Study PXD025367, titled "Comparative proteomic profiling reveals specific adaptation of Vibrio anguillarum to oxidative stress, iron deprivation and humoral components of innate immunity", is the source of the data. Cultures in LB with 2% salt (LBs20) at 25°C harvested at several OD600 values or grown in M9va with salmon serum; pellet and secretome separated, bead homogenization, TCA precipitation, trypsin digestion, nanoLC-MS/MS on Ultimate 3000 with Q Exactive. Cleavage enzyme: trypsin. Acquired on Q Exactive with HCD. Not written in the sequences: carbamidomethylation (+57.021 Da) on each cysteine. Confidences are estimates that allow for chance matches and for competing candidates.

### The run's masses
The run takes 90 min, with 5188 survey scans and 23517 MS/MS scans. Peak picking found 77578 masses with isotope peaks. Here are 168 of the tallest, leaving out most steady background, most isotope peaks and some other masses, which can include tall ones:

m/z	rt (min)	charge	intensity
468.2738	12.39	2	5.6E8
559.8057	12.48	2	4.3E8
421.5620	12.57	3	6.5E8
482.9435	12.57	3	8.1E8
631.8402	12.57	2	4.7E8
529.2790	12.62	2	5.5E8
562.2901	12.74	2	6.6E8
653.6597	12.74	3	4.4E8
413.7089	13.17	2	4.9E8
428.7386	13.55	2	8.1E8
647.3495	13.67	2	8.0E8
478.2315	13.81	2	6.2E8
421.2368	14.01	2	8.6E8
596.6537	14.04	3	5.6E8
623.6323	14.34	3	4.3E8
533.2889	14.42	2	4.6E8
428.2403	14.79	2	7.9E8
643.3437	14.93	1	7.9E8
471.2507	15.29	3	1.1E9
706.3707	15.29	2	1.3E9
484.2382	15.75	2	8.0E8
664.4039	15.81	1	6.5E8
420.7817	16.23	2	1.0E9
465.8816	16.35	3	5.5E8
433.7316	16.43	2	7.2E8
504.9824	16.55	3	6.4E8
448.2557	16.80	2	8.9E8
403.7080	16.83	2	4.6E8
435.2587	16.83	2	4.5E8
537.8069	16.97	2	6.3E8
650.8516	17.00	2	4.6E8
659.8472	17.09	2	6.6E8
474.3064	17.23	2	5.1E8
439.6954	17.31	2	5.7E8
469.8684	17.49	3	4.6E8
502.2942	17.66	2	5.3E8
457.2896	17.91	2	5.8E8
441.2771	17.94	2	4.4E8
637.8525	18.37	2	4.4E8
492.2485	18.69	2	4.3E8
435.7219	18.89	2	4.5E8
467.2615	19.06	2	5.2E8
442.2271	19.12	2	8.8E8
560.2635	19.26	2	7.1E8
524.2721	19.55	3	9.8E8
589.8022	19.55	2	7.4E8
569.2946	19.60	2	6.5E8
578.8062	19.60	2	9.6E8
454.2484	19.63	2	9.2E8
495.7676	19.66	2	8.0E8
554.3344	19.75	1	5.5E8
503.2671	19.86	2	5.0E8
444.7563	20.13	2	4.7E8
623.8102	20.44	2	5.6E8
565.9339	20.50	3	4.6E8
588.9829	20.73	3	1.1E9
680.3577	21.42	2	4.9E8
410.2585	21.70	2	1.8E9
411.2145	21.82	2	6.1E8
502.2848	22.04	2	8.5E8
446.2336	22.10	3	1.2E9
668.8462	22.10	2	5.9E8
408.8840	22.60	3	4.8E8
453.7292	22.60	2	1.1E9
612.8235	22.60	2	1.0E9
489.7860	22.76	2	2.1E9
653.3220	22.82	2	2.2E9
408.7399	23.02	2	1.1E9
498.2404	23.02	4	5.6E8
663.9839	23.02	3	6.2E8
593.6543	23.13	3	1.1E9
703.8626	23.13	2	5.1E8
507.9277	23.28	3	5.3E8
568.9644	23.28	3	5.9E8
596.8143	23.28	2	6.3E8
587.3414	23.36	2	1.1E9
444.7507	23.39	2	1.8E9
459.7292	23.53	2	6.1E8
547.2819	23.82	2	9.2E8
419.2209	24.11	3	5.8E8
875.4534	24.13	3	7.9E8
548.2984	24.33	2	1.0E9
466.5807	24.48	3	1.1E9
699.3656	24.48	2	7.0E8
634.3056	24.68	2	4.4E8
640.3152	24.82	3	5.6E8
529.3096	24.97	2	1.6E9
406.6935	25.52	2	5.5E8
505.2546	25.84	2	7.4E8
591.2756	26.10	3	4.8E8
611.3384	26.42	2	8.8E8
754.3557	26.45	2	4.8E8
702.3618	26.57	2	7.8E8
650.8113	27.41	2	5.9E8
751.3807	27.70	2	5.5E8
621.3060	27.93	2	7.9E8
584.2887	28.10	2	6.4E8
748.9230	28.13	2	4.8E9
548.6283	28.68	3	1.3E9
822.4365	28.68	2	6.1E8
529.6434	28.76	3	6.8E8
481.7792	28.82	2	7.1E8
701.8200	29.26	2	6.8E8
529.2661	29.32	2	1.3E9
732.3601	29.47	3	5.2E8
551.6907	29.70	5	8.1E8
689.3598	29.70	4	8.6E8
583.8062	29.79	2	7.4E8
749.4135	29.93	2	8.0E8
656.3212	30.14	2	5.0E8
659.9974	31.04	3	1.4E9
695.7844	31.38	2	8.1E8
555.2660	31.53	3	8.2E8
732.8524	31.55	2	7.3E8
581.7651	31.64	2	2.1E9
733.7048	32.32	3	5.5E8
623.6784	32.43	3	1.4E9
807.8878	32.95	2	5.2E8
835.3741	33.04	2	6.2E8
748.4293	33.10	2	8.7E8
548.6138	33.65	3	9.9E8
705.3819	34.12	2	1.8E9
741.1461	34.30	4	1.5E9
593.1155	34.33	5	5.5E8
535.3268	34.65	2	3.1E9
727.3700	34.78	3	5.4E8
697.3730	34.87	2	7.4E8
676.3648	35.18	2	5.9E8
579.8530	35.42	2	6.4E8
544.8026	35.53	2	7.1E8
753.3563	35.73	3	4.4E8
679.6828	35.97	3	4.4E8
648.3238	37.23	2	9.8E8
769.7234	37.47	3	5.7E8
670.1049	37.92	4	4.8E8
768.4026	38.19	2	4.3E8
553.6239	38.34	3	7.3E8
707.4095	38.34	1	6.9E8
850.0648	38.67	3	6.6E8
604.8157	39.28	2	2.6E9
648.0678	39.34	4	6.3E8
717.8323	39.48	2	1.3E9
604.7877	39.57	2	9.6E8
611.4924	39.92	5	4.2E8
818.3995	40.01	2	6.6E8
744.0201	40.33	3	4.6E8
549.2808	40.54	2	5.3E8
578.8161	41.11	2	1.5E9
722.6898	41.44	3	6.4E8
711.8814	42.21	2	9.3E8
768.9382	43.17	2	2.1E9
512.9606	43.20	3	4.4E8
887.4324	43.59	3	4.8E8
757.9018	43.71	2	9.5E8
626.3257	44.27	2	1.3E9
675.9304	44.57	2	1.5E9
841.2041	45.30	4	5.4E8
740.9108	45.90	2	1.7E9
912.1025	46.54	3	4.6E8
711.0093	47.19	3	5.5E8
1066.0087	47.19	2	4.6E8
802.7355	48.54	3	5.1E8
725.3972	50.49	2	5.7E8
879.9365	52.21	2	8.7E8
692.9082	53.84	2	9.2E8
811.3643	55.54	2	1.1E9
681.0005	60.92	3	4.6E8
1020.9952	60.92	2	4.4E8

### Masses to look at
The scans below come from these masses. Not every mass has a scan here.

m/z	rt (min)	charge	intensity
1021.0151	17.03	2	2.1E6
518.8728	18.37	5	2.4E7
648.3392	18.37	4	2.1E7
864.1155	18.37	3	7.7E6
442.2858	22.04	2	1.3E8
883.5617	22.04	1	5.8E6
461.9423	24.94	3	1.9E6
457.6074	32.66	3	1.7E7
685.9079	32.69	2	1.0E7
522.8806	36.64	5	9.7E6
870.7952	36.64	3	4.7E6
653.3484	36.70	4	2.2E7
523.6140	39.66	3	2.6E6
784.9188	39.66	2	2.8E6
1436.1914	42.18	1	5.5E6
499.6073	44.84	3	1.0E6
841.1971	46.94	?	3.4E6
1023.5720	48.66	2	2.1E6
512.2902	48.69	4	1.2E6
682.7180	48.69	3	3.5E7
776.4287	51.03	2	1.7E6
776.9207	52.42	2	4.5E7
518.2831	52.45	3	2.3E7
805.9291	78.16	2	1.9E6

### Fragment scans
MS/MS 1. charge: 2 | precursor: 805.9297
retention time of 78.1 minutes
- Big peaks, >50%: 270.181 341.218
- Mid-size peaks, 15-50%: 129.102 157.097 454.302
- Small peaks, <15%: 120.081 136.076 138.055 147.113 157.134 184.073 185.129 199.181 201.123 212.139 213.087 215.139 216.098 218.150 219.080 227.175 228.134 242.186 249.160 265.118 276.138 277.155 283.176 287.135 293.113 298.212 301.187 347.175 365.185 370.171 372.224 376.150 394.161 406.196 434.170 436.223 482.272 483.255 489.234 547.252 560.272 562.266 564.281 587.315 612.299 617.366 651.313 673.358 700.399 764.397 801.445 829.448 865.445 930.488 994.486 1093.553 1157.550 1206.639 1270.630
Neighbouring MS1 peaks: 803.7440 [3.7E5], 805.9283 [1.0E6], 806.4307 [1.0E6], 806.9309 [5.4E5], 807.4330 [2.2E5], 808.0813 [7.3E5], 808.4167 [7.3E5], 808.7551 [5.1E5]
Putative peptide: [+43.0058]-LLALYETISQAM[+15.9949]KA 90%
Identified fragments: b3 at 341.218, b2 at 270.181, b1 at 157.097, a1 at 129.102, b4 at 454.302, y2 at 218.150, y6 at 651.313, imm. Y at 136.076, y4 at 436.223, y3 at 365.185, y6-CH4SO at 587.315, M[+15.9949]K internal at 276.138, LAL internal at 298.212, y10-CH4SO at 1093.553, LA internal at 185.129, AM[+15.9949] internal at 219.080, y10 at 1157.550, y8 at 865.445, YE internal at 293.113, SQA internal at 287.135, b5 at 617.366, y9-CH4SO at 930.488, y2-NH3 at 201.123, a2 at 242.186, y8-CH4SO at 801.445, y3-H2O at 347.175, SQAM[+15.9949] internal at 434.170, y4-CH4SO at 372.224, SQ internal at 216.098, LA-CO internal at 157.134, LY-CO internal at 249.160, y9 at 994.486, y7 at 764.397, y5 at 564.281, LY internal at 277.155, y5-NH3 at 547.252, y3-CH4SO at 301.187, YET-H2O internal at 376.150, y7-CH4SO at 700.399, y9-NH3 2+ at 489.234, YET internal at 394.161, y11-CH4SO at 1206.639, TI internal at 215.139, YE-CO internal at 265.118, y11 at 1270.630, b7-H2O at 829.448, LYE internal at 406.196

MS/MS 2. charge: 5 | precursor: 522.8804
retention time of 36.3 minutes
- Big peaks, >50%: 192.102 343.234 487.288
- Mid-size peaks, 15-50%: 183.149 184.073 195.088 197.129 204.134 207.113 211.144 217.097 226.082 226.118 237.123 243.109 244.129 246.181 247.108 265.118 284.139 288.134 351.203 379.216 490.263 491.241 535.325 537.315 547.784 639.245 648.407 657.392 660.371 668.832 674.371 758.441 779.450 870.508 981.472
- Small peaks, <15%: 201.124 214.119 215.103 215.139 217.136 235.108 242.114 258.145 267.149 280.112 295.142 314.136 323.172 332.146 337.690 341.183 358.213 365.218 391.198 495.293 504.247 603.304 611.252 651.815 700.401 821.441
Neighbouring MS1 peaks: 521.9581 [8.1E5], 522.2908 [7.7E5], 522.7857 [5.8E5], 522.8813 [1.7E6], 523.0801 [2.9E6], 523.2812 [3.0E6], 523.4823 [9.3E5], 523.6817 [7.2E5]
Putative peptide: GLVDKFPLFSAVNQICFHGHPVK 99%
Identified fragments: y3 at 343.234, y5 at 537.315, y11 2+ at 668.832, y8 at 981.472, y6 at 674.371, b6 at 660.371, y8 2+ at 491.241, y2 at 246.181, VDKF internal at 490.263, y9 2+ at 547.784, b8 at 870.508, b7 2+ at 379.216, FPL internal at 358.213, y7 at 821.441, DKF internal at 391.198, SAV internal at 258.145, y6 2+ at 337.690, y10-NH3 2+ at 603.304, b5-H2O at 495.293, HGH internal at 332.146

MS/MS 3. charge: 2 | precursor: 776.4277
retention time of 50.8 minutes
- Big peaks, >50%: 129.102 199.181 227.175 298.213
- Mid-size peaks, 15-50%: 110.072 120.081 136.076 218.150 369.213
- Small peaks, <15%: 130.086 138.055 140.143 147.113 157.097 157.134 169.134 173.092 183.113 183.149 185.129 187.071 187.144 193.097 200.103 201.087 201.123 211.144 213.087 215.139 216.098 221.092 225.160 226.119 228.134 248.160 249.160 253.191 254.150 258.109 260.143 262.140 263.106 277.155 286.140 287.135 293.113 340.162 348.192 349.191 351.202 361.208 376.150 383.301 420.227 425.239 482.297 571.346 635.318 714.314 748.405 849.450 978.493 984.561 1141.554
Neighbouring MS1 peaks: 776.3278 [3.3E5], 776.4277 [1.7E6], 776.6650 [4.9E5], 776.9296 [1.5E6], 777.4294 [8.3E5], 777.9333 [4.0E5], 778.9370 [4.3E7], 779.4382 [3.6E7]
Putative peptide: LLALYETISQAMKA 99%
Identified fragments: b2 at 227.175, a2 at 199.181, b3 at 298.213, imm. Y at 136.076, y2 at 218.150, LA internal at 185.129, SQA internal at 287.135, y6 at 635.318, LA-CO internal at 157.134, y9 at 978.493, LY-CO internal at 249.160, y10 at 1141.554, y8 at 849.450, YE internal at 293.113, y2-NH3 at 201.123, SQ internal at 216.098, ALY internal at 348.192, MK internal at 260.143, LY internal at 277.155, TI internal at 215.139, y3 at 349.191, y4 at 420.227, TI-CO internal at 187.144, QA internal at 200.103, y7 at 748.405

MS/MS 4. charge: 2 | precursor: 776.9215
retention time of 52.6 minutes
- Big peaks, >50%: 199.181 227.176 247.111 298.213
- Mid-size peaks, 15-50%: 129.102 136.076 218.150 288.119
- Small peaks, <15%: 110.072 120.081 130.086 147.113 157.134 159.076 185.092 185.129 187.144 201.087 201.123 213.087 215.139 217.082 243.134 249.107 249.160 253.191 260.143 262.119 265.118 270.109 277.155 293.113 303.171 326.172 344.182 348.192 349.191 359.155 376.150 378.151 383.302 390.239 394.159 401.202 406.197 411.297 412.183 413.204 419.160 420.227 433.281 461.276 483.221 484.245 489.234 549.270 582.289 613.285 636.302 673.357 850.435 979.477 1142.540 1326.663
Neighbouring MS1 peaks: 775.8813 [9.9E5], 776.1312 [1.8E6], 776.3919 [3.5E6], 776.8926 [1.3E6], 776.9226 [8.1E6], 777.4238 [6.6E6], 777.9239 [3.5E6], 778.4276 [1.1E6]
Against scan 3, this peptide measures about 0.99 Da heavier. The peaks in common include that scan's b2, b3, y2, y3 and y4. Shifted by that mass: scan 3's y6 to 636.302, y8 to 850.435, y9 to 979.477, y10 to 1142.540.
Putative peptide: LLALYETISQ[+0.9840]AMKA 99%
Identified fragments: b2 at 227.176, a2 at 199.181, b3 at 298.213, imm. Y at 136.076, y2 at 218.150, SQ[+0.9840]A internal at 288.119, LA internal at 185.129, LA-CO internal at 157.134, YE internal at 293.113, y6 at 636.302, ALY internal at 348.192, LY internal at 277.155, y3 at 349.191, y10 at 1142.540, MK internal at 260.143, y8 at 850.435, y4 at 420.227, LY-CO internal at 249.160, YET-H2O internal at 376.150, y2-NH3 at 201.123, y9 at 979.477, a4 at 383.302, Q[+0.9840]A internal at 201.087, TI internal at 215.139, LALY internal at 461.276, SQ[+0.9840] internal at 217.082, SQ[+0.9840]A-H2O internal at 270.109, TI-CO internal at 187.144, y5 at 549.270, b4 at 411.297, YE-CO internal at 265.118, y12 at 1326.663, YET internal at 394.159, LYE internal at 406.197, ISQ[+0.9840]A internal at 401.202, ETI-H2O internal at 326.172, ETI internal at 344.182, SQ[+0.9840]AM internal at 419.160

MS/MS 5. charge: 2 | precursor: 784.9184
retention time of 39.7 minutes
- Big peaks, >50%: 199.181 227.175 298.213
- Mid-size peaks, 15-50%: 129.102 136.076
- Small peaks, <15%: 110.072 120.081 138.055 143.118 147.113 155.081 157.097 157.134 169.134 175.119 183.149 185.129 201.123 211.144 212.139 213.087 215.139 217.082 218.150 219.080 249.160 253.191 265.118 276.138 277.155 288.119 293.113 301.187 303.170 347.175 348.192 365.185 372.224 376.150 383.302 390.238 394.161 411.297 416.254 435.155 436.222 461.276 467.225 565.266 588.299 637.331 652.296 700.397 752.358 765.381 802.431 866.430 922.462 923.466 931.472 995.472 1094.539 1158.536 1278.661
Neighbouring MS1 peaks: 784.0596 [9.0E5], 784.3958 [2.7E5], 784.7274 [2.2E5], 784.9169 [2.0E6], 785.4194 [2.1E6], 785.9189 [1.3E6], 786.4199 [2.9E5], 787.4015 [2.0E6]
Compared with scan 4, the neutral mass is about 15.99 Da heavier. Shared peaks include scan 4's b2, b3, b4 and y2. Shifted by that mass: scan 4's y3 to 365.185, y4 to 436.222, y5 to 565.266, y6 to 652.296, y8 to 866.430.
Putative peptide: LLALYETISQ[+0.9840]AM[+15.9949]KA 99%
Identified fragments: b2 at 227.175, b3 at 298.213, a2 at 199.181, imm. Y at 136.076, y2 at 218.150, LA internal at 185.129, y6 at 652.296, y4 at 436.222, LA-CO internal at 157.134, M[+15.9949]K internal at 276.138, y3 at 365.185, AM[+15.9949] internal at 219.080, LY-CO internal at 249.160, ALY internal at 348.192, YE internal at 293.113, LY internal at 277.155, y6-CH4SO at 588.299, y8 at 866.430, SQ[+0.9840]A internal at 288.119, y10-CH4SO at 1094.539, a4 at 383.302, y9-CH4SO at 931.472, y8-CH4SO at 802.431, y2-NH3 at 201.123, YET-H2O internal at 376.150, y10 at 1158.536, y4-CH4SO at 372.224, LALY internal at 461.276, y9 at 995.472, y3-H2O at 347.175, SQ[+0.9840]AM[+15.9949] internal at 435.155, YE-CO internal at 265.118, YET internal at 394.161, y5 at 565.266, SQ[+0.9840] internal at 217.082, TI internal at 215.139, b4 at 411.297, y3-CH4SO at 301.187, y7 at 765.381, y12-CH4SO at 1278.661

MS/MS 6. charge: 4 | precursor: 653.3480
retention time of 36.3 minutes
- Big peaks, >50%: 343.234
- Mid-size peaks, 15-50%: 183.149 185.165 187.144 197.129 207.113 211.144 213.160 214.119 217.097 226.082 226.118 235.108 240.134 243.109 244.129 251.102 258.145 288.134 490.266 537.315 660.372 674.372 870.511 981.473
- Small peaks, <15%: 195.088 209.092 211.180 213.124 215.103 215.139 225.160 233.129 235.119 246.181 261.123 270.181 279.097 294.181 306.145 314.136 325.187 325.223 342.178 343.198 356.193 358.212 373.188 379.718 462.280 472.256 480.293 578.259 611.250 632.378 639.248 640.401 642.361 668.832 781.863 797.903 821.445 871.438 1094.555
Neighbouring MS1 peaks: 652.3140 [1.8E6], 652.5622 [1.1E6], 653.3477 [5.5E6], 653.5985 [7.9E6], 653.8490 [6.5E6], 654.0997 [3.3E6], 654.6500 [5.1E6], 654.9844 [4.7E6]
The same neutral mass as scan 2, in a different charge state and at about the same time. Recurring here: scan 2's b8, y2, y3, y5, y6, y7, y8 and y11 2+.
Putative peptide: GLVDKFPLFSAVNQICFHGHPVK 99%
Identified fragments: y3 at 343.234, b6 at 660.372, SAV-H2O internal at 240.134, y5 at 537.315, VDKF internal at 490.266, FSA-H2O internal at 288.134, y8 at 981.473, b8 at 870.511, y6 at 674.372, SAV internal at 258.145, FPL internal at 358.212, VNQ internal at 342.178, y4-H2O at 462.280, b3 at 270.181, b6-H2O at 642.361, y9 at 1094.555, FSA internal at 306.145, y11 2+ at 668.832, y7 at 821.445, y2 at 246.181, VDK internal at 343.198, NQI internal at 356.193, y4 at 480.293, a6 at 632.378, y3-H2O at 325.223

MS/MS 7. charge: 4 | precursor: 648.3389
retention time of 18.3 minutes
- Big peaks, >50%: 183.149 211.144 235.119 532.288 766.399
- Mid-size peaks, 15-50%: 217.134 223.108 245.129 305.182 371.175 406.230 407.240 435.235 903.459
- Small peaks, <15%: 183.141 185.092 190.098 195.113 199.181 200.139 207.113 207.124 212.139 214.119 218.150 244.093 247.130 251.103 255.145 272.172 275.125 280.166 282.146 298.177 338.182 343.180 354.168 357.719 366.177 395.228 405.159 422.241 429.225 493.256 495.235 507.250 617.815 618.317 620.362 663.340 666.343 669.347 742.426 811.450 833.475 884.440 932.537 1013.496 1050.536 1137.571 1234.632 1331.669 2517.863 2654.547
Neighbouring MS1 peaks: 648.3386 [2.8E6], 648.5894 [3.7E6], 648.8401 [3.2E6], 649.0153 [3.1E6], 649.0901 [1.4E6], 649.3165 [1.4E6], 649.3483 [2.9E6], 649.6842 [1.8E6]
Putative peptide: IPPSIHPLCPFPPPHHPHPYPR 98%
Identified fragments: a2 at 183.149, y4 at 532.288, HP internal at 235.119, y6 at 766.399, b2 at 211.144, PF-CO internal at 217.134, y3 at 435.235, PLC internal at 371.175, PF internal at 245.129, y7 at 903.459, y10 2+ 13C at 618.317, PP internal at 195.113, y11 2+ at 666.343, y2-NH3 at 255.145, HP-CO internal at 207.124, CPF internal at 405.159, y2 at 272.172, y9 at 1137.571, y10 2+ at 617.815, y5 at 669.347, PS internal at 185.092, PPPH internal at 429.225, HH-CO internal at 247.130, y10 at 1234.632, b4 at 395.228, PSI-H2O internal at 280.166, PPS internal at 282.146, HH internal at 275.125, PSI internal at 298.177, b7 at 742.426, y11 at 1331.669, SIH internal at 338.182, PHPY internal at 495.235, PPPHHP internal at 663.340

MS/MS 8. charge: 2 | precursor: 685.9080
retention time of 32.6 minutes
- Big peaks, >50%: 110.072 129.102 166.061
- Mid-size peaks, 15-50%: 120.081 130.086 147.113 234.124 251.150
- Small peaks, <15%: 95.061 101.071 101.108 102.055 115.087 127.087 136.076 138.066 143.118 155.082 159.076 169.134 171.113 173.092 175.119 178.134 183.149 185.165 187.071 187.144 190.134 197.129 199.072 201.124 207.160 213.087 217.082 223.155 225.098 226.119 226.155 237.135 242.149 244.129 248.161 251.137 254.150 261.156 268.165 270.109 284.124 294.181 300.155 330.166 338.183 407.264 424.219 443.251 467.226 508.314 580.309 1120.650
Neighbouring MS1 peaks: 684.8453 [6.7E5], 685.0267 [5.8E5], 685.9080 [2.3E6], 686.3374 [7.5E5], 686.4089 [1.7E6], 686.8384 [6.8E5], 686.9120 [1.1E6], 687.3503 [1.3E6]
Putative peptide: IHSEILVATLFK 99%
Identified fragments: imm. H at 110.072, y1-H2O at 129.102, b2 at 251.150, imm. F at 120.081, y1 at 147.113, y1-NH3 at 130.086, a2 at 223.155, y2 at 294.181, imm. E at 102.055, HS internal at 225.098, AT-H2O internal at 155.082, VA-CO internal at 143.118, SE internal at 217.082, b3 at 338.183, SEI internal at 330.166, b4 at 467.226, imm. K at 101.108, y3 at 407.264, VA internal at 171.113, SEIL internal at 443.251, AT internal at 173.092, b5 at 580.309, SE-H2O internal at 199.072, y4 at 508.314

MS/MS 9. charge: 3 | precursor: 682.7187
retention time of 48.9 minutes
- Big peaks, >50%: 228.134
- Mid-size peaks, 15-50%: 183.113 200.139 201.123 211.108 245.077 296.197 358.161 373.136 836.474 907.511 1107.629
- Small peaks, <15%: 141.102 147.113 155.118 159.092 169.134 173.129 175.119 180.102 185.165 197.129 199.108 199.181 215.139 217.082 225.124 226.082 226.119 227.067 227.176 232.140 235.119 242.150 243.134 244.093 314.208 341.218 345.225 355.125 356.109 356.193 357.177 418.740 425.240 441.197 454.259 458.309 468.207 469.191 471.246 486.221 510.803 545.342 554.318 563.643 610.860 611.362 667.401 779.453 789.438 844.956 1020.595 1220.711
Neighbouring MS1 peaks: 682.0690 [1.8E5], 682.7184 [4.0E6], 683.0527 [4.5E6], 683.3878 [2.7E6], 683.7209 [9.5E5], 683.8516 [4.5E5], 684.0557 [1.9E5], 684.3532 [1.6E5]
Putative peptide: INIQDEILSLAGPHSIIGR 99%
Identified fragments: b2 at 228.134, y8 at 836.474, y9 at 907.511, y11 at 1107.629, a2 at 200.139, LS-H2O internal at 183.113, DE internal at 245.077, b2-NH3 at 211.108, ILS-H2O internal at 296.197, QDE internal at 373.136, DEI internal at 358.161, LS internal at 201.123, y11 2+ at 554.318, LS-CO internal at 173.129, y9 2+ at 454.259, y5 at 545.342, y12 at 1220.711, y7 at 779.453, y2 at 232.140, y12 2+ 13C at 611.362, b3 at 341.218, QD internal at 244.093, y12 2+ at 610.860, y1 at 175.119, IQ internal at 242.150, y10 at 1020.595, y8 2+ at 418.740, IQDE internal at 486.221, y3 at 345.225, DE-CO internal at 217.082, EI internal at 243.134, y4 at 458.309, EI-CO internal at 215.139, DE-H2O internal at 227.067, QDE-H2O internal at 355.125, y10 2+ at 510.803, IQD internal at 357.177, DEIL internal at 471.246, EI-H2O internal at 225.124, y13 2+ at 667.401, ILS internal at 314.208, IL-CO internal at 199.181, IL internal at 227.176, PH internal at 235.119, NIQ internal at 356.193, y15 2+ at 789.438, y16-NH3 2+ at 844.956, AGP internal at 226.119

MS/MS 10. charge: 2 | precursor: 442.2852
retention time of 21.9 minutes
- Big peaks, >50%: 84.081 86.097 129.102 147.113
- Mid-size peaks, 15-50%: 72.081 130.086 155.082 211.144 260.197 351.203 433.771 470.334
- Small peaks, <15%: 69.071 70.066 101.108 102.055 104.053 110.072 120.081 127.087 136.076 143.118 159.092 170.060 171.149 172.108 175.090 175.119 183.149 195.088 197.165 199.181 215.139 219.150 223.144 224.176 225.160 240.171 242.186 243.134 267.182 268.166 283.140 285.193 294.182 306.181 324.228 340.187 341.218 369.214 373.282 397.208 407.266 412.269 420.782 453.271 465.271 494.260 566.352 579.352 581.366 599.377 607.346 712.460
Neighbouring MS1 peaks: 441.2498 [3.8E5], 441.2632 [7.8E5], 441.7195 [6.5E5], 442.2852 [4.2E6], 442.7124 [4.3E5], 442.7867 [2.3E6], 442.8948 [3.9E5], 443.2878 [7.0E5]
Putative peptide: [+43.0058]-KLEPLIK 90%
Identified fragments: y1-H2O at 129.102, imm. K-NH3 at 84.081, imm. L/I at 86.097, y1 at 147.113, y1-NH3 at 130.086, PL internal at 211.144, p-NH3 2+ at 433.771, y4 at 470.334, y2 at 260.197, imm. P at 70.066, b3-NH3 at 397.208, PL-CO internal at 183.149, PLI internal at 324.228, b5-NH3 at 607.346, y2-H2O at 242.186, imm. K at 101.108, b2-NH3 at 268.166, y5-H2O at 581.366, y3 at 373.282, y6 at 712.460, LEP internal at 340.187, b4-NH3 at 494.260, LEPL internal at 453.271, b1 at 172.108, y5 at 599.377, LE internal at 243.134, b2 at 285.193, imm. E at 102.055, LE-CO internal at 215.139, b2-H2O at 267.182

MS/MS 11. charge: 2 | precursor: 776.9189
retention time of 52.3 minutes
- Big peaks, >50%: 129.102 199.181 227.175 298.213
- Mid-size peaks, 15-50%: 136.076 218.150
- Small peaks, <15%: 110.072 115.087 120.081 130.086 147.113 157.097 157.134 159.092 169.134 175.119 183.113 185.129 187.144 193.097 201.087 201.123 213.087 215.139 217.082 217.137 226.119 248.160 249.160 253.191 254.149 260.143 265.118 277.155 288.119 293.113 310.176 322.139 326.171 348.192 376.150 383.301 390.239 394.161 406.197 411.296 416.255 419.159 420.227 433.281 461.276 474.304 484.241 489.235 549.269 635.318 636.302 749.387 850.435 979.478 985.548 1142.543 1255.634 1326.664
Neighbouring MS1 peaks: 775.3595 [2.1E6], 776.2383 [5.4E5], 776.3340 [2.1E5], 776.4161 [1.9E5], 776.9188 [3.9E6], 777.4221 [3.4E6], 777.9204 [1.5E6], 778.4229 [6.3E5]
Same precursor as scan 4 and at about the same time. Shared peaks include scan 4's y2, y4, y5, y6, y8, y9, y10 and y12.
Putative peptide: LLALYETISQ[+0.9840]AMKA 99%
Identified fragments: b2 at 227.175, a2 at 199.181, b3 at 298.213, imm. Y at 136.076, y2 at 218.150, SQ[+0.9840]A internal at 288.119, LA internal at 185.129, LA-CO internal at 157.134, YE internal at 293.113, y6 at 636.302, LY internal at 277.155, y4 at 420.227, ALY internal at 348.192, y10 at 1142.543, MK internal at 260.143, y9 at 979.478, LY-CO internal at 249.160, y8 at 850.435, y2-NH3 at 201.123, YET-H2O internal at 376.150, a4 at 383.301, YE-CO internal at 265.118, YET internal at 394.161, SQ[+0.9840] internal at 217.082, y12 at 1326.664, TI internal at 215.139, Q[+0.9840]A internal at 201.087, y5 at 549.269, b4 at 411.296, y7 at 749.387, TI-CO internal at 187.144, y11 at 1255.634, LALY internal at 461.276, SQ[+0.9840]AM internal at 419.159, LYE internal at 406.197

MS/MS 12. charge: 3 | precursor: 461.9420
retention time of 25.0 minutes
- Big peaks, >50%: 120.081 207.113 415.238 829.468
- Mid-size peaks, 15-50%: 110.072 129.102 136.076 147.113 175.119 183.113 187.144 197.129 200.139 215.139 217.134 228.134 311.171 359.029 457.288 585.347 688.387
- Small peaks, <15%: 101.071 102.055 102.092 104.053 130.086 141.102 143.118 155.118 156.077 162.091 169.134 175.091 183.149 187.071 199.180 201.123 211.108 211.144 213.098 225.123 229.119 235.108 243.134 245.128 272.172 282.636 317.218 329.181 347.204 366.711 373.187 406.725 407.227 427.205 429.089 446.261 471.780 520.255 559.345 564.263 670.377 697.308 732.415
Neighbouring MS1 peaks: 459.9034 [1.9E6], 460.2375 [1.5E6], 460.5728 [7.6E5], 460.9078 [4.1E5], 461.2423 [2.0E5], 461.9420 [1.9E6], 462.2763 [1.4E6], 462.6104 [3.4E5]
Putative peptide: INLTIPFQGKPR 98%
Identified fragments: y7 2+ at 415.238, imm. F at 120.081, y7 at 829.468, b2 at 228.134, a2 at 200.139, y1 at 175.119, NLT-H2O internal at 311.171, y4 at 457.288, y5 at 585.347, b2-NH3 at 211.108, y6 at 732.415, y8 2+ at 471.780, y6 2+ at 366.711, y2 at 272.172, imm. Q at 101.071, PFQ internal at 373.187, y7-NH3 2+ at 406.725, NLT internal at 329.181

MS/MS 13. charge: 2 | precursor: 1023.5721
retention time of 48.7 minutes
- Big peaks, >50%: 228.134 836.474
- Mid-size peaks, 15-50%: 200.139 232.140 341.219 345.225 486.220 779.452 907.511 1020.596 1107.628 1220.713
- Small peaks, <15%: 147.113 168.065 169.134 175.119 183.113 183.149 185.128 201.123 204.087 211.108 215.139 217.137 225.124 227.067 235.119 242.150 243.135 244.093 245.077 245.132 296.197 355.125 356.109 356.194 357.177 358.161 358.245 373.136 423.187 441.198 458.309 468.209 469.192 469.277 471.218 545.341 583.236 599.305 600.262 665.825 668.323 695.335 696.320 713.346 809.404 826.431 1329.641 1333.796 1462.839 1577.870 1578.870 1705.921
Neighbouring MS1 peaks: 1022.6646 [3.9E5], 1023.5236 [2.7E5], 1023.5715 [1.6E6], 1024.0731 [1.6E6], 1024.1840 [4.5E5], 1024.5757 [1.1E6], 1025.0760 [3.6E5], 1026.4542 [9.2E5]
Same neutral mass as scan 9, in a different charge state and at about the same time. The peaks in common include scan 9's y4, y5, y7, y8, y9, y10, y11 and y12.
Putative peptide: INIQDEILSLAGPHSIIGR 99%
Identified fragments: b2 at 228.134, y8 at 836.474, y11 at 1107.628, y9 at 907.511, y12 at 1220.713, y2 at 232.140, b3 at 341.219, y7 at 779.452, a2 at 200.139, y3 at 345.225, y10 at 1020.596, IQDE internal at 486.220, y1 at 175.119, y13 at 1333.796, QDE internal at 373.136, IQD internal at 357.177, LS-H2O internal at 183.113, QD internal at 244.093, IQ internal at 242.150, y5 at 545.341, b6 at 713.346, b2-NH3 at 211.108, y15 13C at 1578.870, y15 at 1577.870, b6-NH3 at 696.320, DEI internal at 358.161, y14 at 1462.839, b7-NH3 at 809.404, NIQ internal at 356.194, y4 at 458.309, DE internal at 245.077, b4 at 469.277, LS internal at 201.123, QDE-H2O internal at 355.125, b7 at 826.431, PH internal at 235.119, NIQD internal at 471.218, b6-H2O at 695.335, EI-CO internal at 215.139, y16 at 1705.921, DE-H2O internal at 227.067, EI internal at 243.135, LA internal at 185.128, EI-H2O internal at 225.124

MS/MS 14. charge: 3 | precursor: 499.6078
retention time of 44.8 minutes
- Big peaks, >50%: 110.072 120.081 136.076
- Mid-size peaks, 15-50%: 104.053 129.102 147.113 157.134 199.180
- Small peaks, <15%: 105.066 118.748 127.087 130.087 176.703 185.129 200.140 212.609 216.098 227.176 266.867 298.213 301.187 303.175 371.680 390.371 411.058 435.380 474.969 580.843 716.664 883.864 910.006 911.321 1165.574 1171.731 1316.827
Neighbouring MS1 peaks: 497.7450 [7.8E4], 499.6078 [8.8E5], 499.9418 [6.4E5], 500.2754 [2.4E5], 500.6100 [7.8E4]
Putative peptide: no confident match

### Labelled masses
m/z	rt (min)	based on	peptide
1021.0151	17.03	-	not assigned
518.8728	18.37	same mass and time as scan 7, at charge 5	IPPSIHPLCPFPPPHHPHPYPR
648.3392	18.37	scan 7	IPPSIHPLCPFPPPHHPHPYPR
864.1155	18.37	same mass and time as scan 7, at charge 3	IPPSIHPLCPFPPPHHPHPYPR
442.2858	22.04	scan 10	[+43.0058]-KLEPLIK
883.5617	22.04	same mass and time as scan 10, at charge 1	[+43.0058]-KLEPLIK
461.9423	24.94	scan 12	INLTIPFQGKPR
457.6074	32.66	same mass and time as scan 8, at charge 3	IHSEILVATLFK
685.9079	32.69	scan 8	IHSEILVATLFK
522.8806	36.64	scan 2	GLVDKFPLFSAVNQICFHGHPVK
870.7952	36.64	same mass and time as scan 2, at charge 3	GLVDKFPLFSAVNQICFHGHPVK
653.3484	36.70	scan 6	GLVDKFPLFSAVNQICFHGHPVK
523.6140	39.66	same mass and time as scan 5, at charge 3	LLALYETISQ[+0.9840]AM[+15.9949]KA
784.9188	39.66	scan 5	LLALYETISQ[+0.9840]AM[+15.9949]KA
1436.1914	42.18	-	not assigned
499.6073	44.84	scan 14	not assigned
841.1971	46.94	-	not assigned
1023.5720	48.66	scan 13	INIQDEILSLAGPHSIIGR
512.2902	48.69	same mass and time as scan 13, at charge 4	INIQDEILSLAGPHSIIGR
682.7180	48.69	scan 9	INIQDEILSLAGPHSIIGR
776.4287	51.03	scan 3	LLALYETISQAMKA
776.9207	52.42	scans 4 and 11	LLALYETISQ[+0.9840]AMKA
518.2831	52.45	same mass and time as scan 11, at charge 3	LLALYETISQ[+0.9840]AMKA
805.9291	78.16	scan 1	[+43.0058]-LLALYETISQAM[+15.9949]KA